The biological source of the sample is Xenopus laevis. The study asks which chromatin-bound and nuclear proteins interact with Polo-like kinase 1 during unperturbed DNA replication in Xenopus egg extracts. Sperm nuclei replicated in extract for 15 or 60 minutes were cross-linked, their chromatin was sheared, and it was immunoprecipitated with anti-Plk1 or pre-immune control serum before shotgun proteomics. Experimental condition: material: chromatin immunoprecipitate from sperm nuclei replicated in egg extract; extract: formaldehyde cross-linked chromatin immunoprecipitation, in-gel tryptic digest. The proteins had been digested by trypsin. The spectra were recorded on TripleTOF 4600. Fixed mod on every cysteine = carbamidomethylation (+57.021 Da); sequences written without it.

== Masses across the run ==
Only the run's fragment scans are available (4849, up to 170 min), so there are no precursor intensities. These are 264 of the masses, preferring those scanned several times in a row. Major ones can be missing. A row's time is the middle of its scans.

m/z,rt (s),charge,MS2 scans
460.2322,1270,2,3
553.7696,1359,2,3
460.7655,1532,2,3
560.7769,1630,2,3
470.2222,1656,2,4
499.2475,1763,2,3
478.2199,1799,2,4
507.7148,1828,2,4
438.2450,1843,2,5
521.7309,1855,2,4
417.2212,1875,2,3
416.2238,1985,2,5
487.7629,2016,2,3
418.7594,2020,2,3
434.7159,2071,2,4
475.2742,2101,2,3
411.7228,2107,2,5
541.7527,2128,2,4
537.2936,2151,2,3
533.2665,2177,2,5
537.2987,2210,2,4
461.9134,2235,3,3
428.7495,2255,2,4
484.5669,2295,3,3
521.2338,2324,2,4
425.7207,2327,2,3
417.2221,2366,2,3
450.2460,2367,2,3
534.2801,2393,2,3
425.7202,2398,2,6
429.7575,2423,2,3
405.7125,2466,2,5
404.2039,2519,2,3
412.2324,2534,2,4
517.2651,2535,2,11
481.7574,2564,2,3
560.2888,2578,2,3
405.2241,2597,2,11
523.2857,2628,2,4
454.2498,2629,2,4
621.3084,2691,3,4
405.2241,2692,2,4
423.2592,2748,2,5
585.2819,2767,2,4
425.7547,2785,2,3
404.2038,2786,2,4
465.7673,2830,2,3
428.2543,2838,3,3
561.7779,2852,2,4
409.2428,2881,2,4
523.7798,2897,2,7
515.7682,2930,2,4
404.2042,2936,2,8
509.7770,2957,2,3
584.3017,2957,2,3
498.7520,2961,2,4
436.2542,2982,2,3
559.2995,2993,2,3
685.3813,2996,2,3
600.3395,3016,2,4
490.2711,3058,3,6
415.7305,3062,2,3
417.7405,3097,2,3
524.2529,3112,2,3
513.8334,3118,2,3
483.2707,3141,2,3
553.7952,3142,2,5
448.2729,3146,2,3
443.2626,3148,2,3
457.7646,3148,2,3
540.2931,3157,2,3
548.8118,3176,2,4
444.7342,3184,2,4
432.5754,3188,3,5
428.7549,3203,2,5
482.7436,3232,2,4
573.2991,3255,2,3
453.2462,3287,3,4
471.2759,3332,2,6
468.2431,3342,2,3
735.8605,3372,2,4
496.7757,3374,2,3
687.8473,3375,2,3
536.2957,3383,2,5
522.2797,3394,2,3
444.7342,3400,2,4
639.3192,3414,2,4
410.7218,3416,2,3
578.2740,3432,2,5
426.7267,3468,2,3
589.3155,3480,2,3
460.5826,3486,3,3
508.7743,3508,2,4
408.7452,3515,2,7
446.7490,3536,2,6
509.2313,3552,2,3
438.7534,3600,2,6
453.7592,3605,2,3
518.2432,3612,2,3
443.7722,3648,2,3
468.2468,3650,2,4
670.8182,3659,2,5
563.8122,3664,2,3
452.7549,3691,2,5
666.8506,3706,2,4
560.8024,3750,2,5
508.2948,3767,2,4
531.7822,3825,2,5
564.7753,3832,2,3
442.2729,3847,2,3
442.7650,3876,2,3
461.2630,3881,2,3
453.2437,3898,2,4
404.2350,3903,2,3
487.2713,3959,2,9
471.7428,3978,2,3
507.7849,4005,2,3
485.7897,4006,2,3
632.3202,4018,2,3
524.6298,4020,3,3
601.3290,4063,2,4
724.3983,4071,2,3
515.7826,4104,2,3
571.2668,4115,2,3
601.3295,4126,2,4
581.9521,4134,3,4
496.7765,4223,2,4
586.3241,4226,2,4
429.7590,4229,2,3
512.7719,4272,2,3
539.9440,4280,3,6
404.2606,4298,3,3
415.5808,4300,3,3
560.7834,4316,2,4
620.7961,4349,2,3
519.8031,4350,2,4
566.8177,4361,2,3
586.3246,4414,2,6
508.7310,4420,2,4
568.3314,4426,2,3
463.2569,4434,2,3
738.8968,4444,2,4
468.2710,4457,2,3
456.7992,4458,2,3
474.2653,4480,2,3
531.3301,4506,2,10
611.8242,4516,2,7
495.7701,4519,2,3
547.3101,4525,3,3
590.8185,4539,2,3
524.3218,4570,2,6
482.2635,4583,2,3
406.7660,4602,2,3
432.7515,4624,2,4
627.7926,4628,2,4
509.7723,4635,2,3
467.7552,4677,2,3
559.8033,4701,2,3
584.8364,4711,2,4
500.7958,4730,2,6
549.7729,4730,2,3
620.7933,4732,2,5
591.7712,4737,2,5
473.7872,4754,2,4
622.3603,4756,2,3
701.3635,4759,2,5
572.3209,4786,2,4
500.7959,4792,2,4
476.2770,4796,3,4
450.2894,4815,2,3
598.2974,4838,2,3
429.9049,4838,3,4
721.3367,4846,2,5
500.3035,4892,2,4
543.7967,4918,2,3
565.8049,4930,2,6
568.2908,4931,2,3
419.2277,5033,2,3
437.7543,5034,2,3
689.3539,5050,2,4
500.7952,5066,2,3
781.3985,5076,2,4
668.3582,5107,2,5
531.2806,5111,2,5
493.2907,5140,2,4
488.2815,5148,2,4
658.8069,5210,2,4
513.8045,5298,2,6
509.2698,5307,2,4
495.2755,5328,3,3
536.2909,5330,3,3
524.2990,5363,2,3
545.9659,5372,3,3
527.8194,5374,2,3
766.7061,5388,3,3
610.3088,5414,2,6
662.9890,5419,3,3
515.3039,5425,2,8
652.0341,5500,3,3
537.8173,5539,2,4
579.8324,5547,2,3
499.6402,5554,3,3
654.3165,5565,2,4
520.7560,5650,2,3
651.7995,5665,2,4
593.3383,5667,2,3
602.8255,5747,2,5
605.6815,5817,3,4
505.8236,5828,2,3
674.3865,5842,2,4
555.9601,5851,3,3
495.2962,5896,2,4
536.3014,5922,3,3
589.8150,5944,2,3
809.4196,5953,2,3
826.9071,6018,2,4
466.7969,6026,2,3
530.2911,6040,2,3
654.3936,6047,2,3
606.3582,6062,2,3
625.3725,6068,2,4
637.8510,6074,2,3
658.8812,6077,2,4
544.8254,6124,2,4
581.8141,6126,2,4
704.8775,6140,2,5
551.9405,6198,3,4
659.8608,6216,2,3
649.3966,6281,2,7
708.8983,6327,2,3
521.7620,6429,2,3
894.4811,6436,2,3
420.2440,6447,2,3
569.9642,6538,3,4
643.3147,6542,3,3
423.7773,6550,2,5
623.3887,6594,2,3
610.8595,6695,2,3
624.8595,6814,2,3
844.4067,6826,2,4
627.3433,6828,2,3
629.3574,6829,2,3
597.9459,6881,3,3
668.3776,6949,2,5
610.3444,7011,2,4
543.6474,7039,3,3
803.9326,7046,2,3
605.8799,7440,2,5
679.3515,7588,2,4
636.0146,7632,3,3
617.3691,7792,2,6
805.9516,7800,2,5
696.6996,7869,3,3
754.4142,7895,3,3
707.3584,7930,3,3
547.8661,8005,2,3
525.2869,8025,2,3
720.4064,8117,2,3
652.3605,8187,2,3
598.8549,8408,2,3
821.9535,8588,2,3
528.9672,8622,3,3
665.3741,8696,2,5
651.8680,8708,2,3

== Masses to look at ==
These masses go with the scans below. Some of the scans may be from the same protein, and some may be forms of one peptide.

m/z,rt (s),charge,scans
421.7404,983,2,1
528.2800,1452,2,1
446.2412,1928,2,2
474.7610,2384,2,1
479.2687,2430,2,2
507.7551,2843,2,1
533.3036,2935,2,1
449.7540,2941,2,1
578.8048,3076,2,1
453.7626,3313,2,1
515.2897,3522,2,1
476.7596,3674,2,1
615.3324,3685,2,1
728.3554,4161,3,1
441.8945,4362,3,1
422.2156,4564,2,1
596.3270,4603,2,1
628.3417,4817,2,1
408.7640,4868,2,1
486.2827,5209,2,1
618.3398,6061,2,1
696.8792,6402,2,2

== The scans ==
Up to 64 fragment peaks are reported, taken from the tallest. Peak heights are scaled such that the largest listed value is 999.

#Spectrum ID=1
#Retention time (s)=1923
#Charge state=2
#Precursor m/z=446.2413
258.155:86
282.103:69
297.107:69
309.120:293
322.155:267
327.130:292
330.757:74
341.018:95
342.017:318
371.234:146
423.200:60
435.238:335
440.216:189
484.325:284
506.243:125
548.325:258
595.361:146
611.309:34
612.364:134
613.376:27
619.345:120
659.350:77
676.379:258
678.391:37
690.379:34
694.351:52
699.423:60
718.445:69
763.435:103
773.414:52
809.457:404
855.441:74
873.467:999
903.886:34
Peptide call: QSQLLM[+15.9949]R
Reliability: 99%
Ions assigned: y2-CH4SO+ = 258.16 | y2+ = 322.16 | b3-NH3+ = 327.13 | y3+ = 435.24 | b4-NH3+ = 440.22 | y4-CH4SO+ = 484.33 | y4+ = 548.33 | y5-NH3+ = 659.35 | y5+ = 676.38

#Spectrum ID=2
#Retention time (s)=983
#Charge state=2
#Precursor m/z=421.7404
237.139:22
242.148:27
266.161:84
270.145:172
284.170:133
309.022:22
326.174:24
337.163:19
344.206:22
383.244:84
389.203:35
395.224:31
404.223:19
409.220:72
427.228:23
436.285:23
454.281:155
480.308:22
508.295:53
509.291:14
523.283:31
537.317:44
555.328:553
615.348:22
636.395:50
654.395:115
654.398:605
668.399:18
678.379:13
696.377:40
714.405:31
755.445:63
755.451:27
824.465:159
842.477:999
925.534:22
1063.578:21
Peptide call: STVTAVHK
Reliability: 99%
Ions assigned: y2-H2O+ = 266.16 | b3-H2O+ = 270.15 | y2+ = 284.17 | y3+ = 383.24 | b4+ = 389.20 | internal TAVH = 409.22 | y4+ = 454.28 | y5-H2O+ = 537.32 | y5+ = 555.33 | y6-H2O+ = 636.40 | y6+ = 654.40 | b7+ = 696.38 | y7+ = 755.45 | parent+ = 842.48

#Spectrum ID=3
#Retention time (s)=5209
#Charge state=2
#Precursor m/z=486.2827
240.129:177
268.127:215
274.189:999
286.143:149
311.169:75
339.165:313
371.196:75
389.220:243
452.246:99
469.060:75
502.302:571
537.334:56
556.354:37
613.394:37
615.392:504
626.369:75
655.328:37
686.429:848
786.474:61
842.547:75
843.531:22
Peptide call: EGVALIDVR
Reliability: 99%
Ions assigned: b3-H2O+ = 268.13 | y2+ = 274.19 | b3+ = 286.14 | b4-H2O+ = 339.17 | y3+ = 389.22 | y4+ = 502.30 | y5+ = 615.39 | y6+ = 686.43

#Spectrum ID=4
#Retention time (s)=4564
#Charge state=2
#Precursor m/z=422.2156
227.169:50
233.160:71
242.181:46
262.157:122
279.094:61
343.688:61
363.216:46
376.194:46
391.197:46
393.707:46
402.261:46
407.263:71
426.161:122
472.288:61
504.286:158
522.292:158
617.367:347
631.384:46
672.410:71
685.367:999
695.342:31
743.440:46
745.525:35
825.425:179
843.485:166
Peptide call: GTYDFLK
Reliability: 98%
Ions assigned: y6++ = 393.71 | y3+ = 407.26 | y4-H2O+ = 504.29 | y4+ = 522.29 | y5+ = 685.37

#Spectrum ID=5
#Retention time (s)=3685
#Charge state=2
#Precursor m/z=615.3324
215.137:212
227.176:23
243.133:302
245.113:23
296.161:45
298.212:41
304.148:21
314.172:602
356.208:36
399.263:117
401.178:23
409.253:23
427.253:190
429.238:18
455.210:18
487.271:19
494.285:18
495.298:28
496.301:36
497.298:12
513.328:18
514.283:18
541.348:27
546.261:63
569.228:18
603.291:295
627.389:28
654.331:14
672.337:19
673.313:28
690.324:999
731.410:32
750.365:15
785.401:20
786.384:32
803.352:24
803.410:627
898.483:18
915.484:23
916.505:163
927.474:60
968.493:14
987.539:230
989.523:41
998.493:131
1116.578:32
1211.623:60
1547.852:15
Peptide call: LEALISGGGQER
Reliability: 99%
Ions assigned: a2+ = 215.14 | internal LI = 227.18 | b2+ = 243.13 | b3-H2O+ = 296.16 | b3+ = 314.17 | a4+ = 399.26 | b4-H2O+ = 409.25 | b4+ = 427.25 | y5+ = 546.26 | y6+ = 603.29 | b6+ = 627.39 | y7+ = 690.32 | y8-H2O+ = 785.40 | y8-NH3+ = 786.38 | y8+ = 803.41 | y9-H2O+ = 898.48 | y9+ = 916.51 | y10+ = 987.54 | y11+ = 1116.58

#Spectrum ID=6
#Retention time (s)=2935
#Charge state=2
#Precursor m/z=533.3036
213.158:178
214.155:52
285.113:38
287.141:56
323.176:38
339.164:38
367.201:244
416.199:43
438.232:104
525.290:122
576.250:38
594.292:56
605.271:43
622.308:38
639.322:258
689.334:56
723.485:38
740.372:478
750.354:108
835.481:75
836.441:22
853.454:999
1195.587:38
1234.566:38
Peptide call: VIITNSAYGK
Reliability: 99%
Ions assigned: b2+ = 213.16 | y3+ = 367.20 | y4+ = 438.23 | y6+ = 639.32 | y7+ = 740.37 | y8-NH3+ = 836.44 | y8+ = 853.45

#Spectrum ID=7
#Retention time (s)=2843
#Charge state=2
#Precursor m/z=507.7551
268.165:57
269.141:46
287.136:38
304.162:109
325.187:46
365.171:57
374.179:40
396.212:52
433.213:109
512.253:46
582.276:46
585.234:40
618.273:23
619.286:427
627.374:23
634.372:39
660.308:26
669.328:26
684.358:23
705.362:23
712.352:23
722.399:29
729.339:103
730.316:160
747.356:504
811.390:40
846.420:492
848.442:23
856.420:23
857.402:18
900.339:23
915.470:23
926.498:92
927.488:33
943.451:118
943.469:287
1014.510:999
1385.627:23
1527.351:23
Peptide call: APVQWEER
Reliability: 99%
Ions assigned: b3+ = 268.17 | y2-NH3+ = 287.14 | y2+ = 304.16 | internal PVQ = 325.19 | y5-H2O++ = 365.17 | y5++ = 374.18 | y3+ = 433.21 | y4+ = 619.29 | y5-H2O+ = 729.34 | y5-NH3+ = 730.32 | y5+ = 747.36 | y6+ = 846.42 | y7+ = 943.47 | parent+ = 1014.51

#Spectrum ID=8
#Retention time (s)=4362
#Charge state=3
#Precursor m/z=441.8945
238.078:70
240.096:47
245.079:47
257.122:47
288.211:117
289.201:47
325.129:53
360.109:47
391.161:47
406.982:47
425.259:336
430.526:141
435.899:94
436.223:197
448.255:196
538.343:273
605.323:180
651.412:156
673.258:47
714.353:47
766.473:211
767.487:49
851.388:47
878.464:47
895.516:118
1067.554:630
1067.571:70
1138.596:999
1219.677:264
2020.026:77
Peptide call: NAAGDEDLLHLR
Reliability: 99%
Ions assigned: b3-NH3+ = 240.10 | internal DE = 245.08 | b3+ = 257.12 | y3+ = 425.26 | parent-NH3+++ = 436.22 | y7++ = 448.26 | y4+ = 538.34 | y11++ = 605.32 | y7-NH3+ = 878.46 | y7+ = 895.52 | y9+ = 1067.55 | y10+ = 1138.60

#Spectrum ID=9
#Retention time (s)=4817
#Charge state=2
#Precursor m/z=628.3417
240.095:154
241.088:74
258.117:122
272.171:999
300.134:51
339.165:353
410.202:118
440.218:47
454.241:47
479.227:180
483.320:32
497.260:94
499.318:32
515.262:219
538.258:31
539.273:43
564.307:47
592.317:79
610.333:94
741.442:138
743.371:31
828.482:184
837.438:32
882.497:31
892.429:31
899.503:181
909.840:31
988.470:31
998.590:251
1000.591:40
Peptide call: EQVASLIGADPR
Reliability: 90%
Ions assigned: b2-H2O+ = 240.10 | y2+ = 272.17 | b3-H2O+ = 339.17 | b4-H2O+ = 410.20 | y4-H2O+ = 440.22 | y5+ = 515.26 | y6-H2O+ = 610.33 | y9+ = 899.50

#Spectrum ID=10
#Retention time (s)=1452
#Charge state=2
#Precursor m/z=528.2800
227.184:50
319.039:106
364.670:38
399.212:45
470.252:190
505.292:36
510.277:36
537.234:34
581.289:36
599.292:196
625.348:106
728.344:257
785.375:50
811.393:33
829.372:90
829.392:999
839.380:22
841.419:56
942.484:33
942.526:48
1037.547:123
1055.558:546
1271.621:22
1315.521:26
Peptide call: LITEEASHR
Reliability: 99%
Ions assigned: y6++ = 364.67 | y3+ = 399.21 | y4+ = 470.25 | y5-H2O+ = 581.29 | y5+ = 599.29 | y6+ = 728.34 | y7+ = 829.37 | parent+ = 1055.56

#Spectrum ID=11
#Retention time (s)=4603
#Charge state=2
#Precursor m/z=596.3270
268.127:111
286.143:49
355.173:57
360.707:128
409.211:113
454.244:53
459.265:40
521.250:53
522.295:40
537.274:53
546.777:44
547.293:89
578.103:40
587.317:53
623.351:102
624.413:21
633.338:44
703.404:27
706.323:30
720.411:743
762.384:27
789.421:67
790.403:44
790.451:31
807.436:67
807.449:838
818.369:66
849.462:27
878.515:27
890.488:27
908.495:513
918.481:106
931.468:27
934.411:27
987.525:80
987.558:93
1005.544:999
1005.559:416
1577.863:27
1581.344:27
Peptide call: VSPTSPTIFSR
Reliability: 99%
Ions assigned: y6++ = 360.71 | y3+ = 409.21 | y4+ = 522.30 | y10++ = 546.78 | parent-H2O++ = 587.32 | y5+ = 623.35 | y6+ = 720.41 | y7-H2O+ = 789.42 | y7-NH3+ = 790.40 | y7+ = 807.44 | y8-H2O+ = 890.49 | y8+ = 908.50 | y9-H2O+ = 987.53 | y9+ = 1005.54

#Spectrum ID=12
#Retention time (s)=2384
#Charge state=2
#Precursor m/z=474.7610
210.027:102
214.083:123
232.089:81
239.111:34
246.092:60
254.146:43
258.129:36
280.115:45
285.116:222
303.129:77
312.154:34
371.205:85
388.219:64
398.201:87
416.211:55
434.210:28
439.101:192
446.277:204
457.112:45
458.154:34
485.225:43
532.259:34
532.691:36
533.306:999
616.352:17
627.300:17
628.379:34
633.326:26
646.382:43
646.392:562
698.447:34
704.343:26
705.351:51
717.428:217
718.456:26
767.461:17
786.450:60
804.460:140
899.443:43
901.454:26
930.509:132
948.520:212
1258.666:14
Peptide call: SGSALSGTLR
Reliability: 99%
Ions assigned: b3-H2O+ = 214.08 | b3+ = 232.09 | b4-H2O+ = 285.12 | b4+ = 303.13 | a5+ = 388.22 | b5-H2O+ = 398.20 | b5+ = 416.21 | y4+ = 446.28 | y5+ = 533.31 | y6-H2O+ = 628.38 | y6+ = 646.39 | y7+ = 717.43 | y8-H2O+ = 786.45 | y8+ = 804.46 | parent+ = 948.52

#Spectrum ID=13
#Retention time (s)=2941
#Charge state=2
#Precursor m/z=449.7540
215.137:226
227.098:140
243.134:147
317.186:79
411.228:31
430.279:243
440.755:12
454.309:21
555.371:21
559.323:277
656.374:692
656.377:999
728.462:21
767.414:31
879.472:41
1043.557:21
Peptide call: LEPEIAAR
Reliability: 90%
Ions assigned: a2+ = 215.14 | b2+ = 243.13 | y4+ = 430.28 | parent-H2O++ = 440.76 | y5+ = 559.32 | y6+ = 656.37 | y7-H2O+ = 767.41

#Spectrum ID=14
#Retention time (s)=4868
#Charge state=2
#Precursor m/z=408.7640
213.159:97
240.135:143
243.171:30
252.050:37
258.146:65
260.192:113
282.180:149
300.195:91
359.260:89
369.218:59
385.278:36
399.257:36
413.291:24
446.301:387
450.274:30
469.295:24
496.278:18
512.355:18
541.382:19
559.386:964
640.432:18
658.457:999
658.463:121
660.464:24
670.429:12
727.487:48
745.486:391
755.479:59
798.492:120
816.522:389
Peptide call: ASVLSVLK
Reliability: 99%
Ions assigned: internal VL = 213.16 | b3-H2O+ = 240.14 | y2-NH3+ = 243.17 | b3+ = 258.15 | internal SVL-H2O = 282.18 | internal SVL = 300.20 | y3+ = 359.26 | y4+ = 446.30 | y5-H2O+ = 541.38 | y5+ = 559.39 | y6-H2O+ = 640.43 | y6+ = 658.46 | b7+ = 670.43 | y7-H2O+ = 727.49 | y7+ = 745.49 | parent+ = 816.52

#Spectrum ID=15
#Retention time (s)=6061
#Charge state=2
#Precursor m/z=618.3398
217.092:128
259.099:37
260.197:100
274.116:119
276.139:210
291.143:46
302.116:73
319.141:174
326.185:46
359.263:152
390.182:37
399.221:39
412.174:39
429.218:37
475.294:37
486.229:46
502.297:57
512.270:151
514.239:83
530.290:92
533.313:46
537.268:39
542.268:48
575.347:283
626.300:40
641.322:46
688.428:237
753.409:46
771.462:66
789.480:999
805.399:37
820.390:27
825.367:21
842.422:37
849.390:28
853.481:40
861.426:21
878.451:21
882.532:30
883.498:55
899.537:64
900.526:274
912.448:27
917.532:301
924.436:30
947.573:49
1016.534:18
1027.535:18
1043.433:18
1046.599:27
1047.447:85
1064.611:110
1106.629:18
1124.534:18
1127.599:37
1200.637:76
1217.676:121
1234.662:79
Peptide call: GNFQTLTDVIK
Reliability: 99%
Ions assigned: y2+ = 260.20 | a3+ = 291.14 | b3-NH3+ = 302.12 | b3+ = 319.14 | y3+ = 359.26 | internal NFQ = 390.18 | y5+ = 575.35 | y6+ = 688.43 | y7-H2O+ = 771.46 | y7+ = 789.48 | y8-H2O+ = 899.54 | y8-NH3+ = 900.53 | y8+ = 917.53 | y9-H2O+ = 1046.60 | y9+ = 1064.61

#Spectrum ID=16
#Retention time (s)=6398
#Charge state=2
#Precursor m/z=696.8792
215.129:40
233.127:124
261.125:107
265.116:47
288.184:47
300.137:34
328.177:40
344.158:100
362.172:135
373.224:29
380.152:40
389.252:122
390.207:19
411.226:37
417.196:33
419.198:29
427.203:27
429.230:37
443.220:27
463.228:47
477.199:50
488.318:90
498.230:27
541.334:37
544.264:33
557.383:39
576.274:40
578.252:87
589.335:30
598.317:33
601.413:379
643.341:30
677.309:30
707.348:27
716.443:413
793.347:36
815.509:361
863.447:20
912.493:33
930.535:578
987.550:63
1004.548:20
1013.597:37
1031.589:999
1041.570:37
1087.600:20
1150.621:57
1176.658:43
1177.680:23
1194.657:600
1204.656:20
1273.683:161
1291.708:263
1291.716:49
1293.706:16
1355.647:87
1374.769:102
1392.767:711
Peptide call: TPYTDVDLVTIR
Reliability: 99%
Ions assigned: internal PY = 261.13 | b3-H2O+ = 344.16 | b3+ = 362.17 | internal YTD = 380.15 | y3+ = 389.25 | internal DVDL = 443.22 | b4+ = 463.23 | y4+ = 488.32 | internal PYTDV = 576.27 | b5+ = 578.25 | y5+ = 601.41 | b6+ = 677.31 | y6+ = 716.44 | y7+ = 815.51 | y8+ = 930.54 | y9+ = 1031.59 | y10-H2O+ = 1176.66 | y10+ = 1194.66 | y11-H2O+ = 1273.68 | y11+ = 1291.71

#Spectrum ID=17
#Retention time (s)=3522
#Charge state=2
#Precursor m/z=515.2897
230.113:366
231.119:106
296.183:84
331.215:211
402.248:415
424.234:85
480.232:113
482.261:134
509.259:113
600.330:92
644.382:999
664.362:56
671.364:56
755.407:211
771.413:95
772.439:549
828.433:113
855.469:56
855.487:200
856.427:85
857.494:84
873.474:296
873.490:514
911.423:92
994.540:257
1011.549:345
Peptide call: GVTQELAGVR
Reliability: 99%
Ions assigned: y3+ = 331.22 | y4+ = 402.25 | y6+ = 644.38 | y7-NH3+ = 755.41 | y7+ = 772.44 | b9+ = 855.47 | y8-H2O+ = 855.49 | y8+ = 873.47

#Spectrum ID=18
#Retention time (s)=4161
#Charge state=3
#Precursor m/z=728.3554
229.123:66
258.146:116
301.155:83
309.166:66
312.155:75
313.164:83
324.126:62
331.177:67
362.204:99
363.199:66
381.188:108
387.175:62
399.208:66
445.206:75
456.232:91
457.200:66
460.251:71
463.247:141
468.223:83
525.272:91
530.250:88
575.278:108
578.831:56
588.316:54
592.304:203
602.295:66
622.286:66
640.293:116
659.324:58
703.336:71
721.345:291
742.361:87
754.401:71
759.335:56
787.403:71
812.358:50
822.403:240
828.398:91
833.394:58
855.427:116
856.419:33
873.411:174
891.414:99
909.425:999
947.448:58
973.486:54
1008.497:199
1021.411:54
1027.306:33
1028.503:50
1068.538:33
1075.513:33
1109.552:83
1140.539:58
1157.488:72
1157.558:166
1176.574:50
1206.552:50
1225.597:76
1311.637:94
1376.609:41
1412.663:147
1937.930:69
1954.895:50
Peptide call: EVTSGPSLTSDTVSTEETSQK
Reliability: 90%
Ions assigned: b2+ = 229.12 | y2-NH3+ = 258.15 | b3-H2O+ = 312.16 | y3+ = 362.20 | y4+ = 463.25 | y5-NH3+ = 575.28 | y5+ = 592.30 | b7-H2O+ = 640.29 | y6-H2O+ = 703.34 | y6+ = 721.35 | y7+ = 822.40 | y16++ = 855.43 | y8-H2O+ = 891.41 | y8+ = 909.43 | y9+ = 1008.50 | y10+ = 1109.55 | b12-H2O+ = 1157.56 | y11-H2O+ = 1206.55 | y13+ = 1412.66 | y19-NH3+ = 1937.93 | y19+ = 1954.90

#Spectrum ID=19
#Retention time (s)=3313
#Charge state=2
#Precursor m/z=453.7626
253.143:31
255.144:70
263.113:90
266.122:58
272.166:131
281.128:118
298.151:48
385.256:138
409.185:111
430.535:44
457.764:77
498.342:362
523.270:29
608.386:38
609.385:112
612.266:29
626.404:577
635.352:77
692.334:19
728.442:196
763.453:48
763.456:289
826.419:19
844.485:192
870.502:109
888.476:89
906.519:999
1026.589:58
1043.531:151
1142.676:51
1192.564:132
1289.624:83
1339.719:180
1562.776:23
Peptide call: [+42.0106]-THQLLPR
Reliability: 99%
Ions assigned: y2-NH3+ = 255.14 | b2-H2O+ = 263.11 | b2+ = 281.13 | y3+ = 385.26 | b3+ = 409.19 | y4+ = 498.34 | y5+ = 626.40 | b5+ = 635.35 | y6+ = 763.46 | parent+ = 906.52

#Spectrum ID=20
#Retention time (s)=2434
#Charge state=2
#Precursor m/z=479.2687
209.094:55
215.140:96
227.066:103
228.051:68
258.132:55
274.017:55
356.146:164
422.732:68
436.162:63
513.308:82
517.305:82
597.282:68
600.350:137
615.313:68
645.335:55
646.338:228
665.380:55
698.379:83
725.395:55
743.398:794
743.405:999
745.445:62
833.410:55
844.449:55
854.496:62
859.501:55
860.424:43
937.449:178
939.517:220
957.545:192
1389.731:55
Peptide call: LTPEEIQK
Reliability: 98%
Ions assigned: b2+ = 215.14 | internal PEE = 356.15 | y7++ = 422.73 | y4+ = 517.31 | y5+ = 646.34 | y6-H2O+ = 725.40 | y6+ = 743.40 | y7+ = 844.45

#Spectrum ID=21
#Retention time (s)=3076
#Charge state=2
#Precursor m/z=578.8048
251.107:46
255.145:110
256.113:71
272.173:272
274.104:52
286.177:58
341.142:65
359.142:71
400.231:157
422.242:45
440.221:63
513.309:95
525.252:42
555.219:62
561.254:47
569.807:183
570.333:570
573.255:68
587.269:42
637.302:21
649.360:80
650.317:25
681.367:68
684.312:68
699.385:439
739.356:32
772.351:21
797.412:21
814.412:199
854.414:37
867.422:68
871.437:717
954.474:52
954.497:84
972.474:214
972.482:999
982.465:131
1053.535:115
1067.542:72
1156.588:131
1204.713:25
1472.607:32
Peptide call: ALTGDEGLQPR
Reliability: 99%
Ions assigned: y2-NH3+ = 255.15 | y2+ = 272.17 | internal TGD = 274.10 | b3+ = 286.18 | y3+ = 400.23 | b5-H2O+ = 440.22 | y4+ = 513.31 | parent-H2O++ = 569.81 | y5+ = 570.33 | b6+ = 587.27 | y6-H2O+ = 681.37 | y6+ = 699.39 | b8-H2O+ = 739.36 | y7+ = 814.41 | y8-NH3+ = 854.41 | b9-H2O+ = 867.42 | y8+ = 871.44 | y9-H2O+ = 954.47 | a10+ = 954.50 | y9+ = 972.47 | b10+ = 982.47 | y10-H2O+ = 1067.54

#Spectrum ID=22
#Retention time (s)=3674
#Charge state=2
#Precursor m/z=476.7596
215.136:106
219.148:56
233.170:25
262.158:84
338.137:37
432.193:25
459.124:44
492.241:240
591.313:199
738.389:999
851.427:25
Peptide call: TLFVTESR
Reliability: 90%
Ions assigned: b2+ = 215.14 | y4+ = 492.24 | y5+ = 591.31 | y6+ = 738.39

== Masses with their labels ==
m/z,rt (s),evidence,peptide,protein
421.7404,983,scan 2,STVTAVHK,idh3a.S
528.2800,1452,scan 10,LITEEASHR,idh3a.S
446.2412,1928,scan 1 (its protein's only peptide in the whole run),QSQLLM[+15.9949]R,higd2a.S (rests on one peptide)
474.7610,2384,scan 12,SGSALSGTLR,mpst.L
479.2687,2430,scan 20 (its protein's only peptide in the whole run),LTPEEIQK,pam16-b (or a close relative) (rests on one peptide)
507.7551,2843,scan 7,APVQWEER,idh3a.S
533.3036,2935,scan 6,VIITNSAYGK,gtpbp6
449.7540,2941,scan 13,LEPEIAAR,Sidoreflexin (A0A974DWM7)
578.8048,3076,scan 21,ALTGDEGLQPR,gtpbp6
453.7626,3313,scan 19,[+42.0106]-THQLLPR,mpst.L
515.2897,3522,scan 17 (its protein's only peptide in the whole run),GVTQELAGVR,mrps31.L (rests on one peptide)
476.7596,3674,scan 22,TLFVTESR,Sidoreflexin (A0A974DWM7)
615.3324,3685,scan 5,LEALISGGGQER,Cysteine desulfurase (A0A974BXY4)
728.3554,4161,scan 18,EVTSGPSLTSDTVSTEETSQK,apoo.L
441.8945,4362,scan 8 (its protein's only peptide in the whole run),NAAGDEDLLHLR,mrpl10.S (rests on one peptide)
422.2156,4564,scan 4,GTYDFLK,apoo.L
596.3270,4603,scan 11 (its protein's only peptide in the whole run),VSPTSPTIFSR,hint2.S (rests on one peptide)
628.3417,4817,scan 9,EQVASLIGADPR,Cysteine desulfurase (A0A974BXY4)
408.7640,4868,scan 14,ASVLSVLK,gtpbp6
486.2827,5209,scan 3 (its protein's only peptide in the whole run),EGVALIDVR,tstd3.L (rests on one peptide)
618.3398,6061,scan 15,GNFQTLTDVIK,gtpbp6
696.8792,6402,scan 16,TPYTDVDLVTIR,idh3a.S

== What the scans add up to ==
- Scans 2, 7, 10 and 16: 4 peptides of Isocitrate dehydrogenase [NAD] subunit, mitochondrial (idh3a.S, A0A8J0UMM0). These scans cover residues 67-74, 143-154, 178-186 and 201-208 of its 374 residues.
- Scans 4 and 18: 2 peptides of MICOS complex subunit (apoo.L, Q6NUG2). These scans cover residues 98-104 and 197-217 of its 225 residues.
- Scans 5 and 9: 2 peptides of Cysteine desulfurase (XELAEV_18043950mg, A0A974BXY4). These scans cover residues 95-106 and 265-276 of its 444 residues.
- Scans 6, 14, 15 and 21: 4 peptides of Putative GTP-binding protein 6 (gtpbp6, Q6DCC6). These scans cover residues 166-176, 324-334, 405-412 and 511-520 of its 527 residues.
- Scans 12 and 19: 2 peptides of Thiosulfate sulfurtransferase (mpst.L, Q6DFI3). These scans cover residues 2-8 and 22-31 of its 299 residues.
- Scans 13 and 22: 2 peptides of Sidoreflexin (XELAEV_18004918mg, A0A974DWM7). These scans cover residues 26-33 and 295-302 of its 330 residues.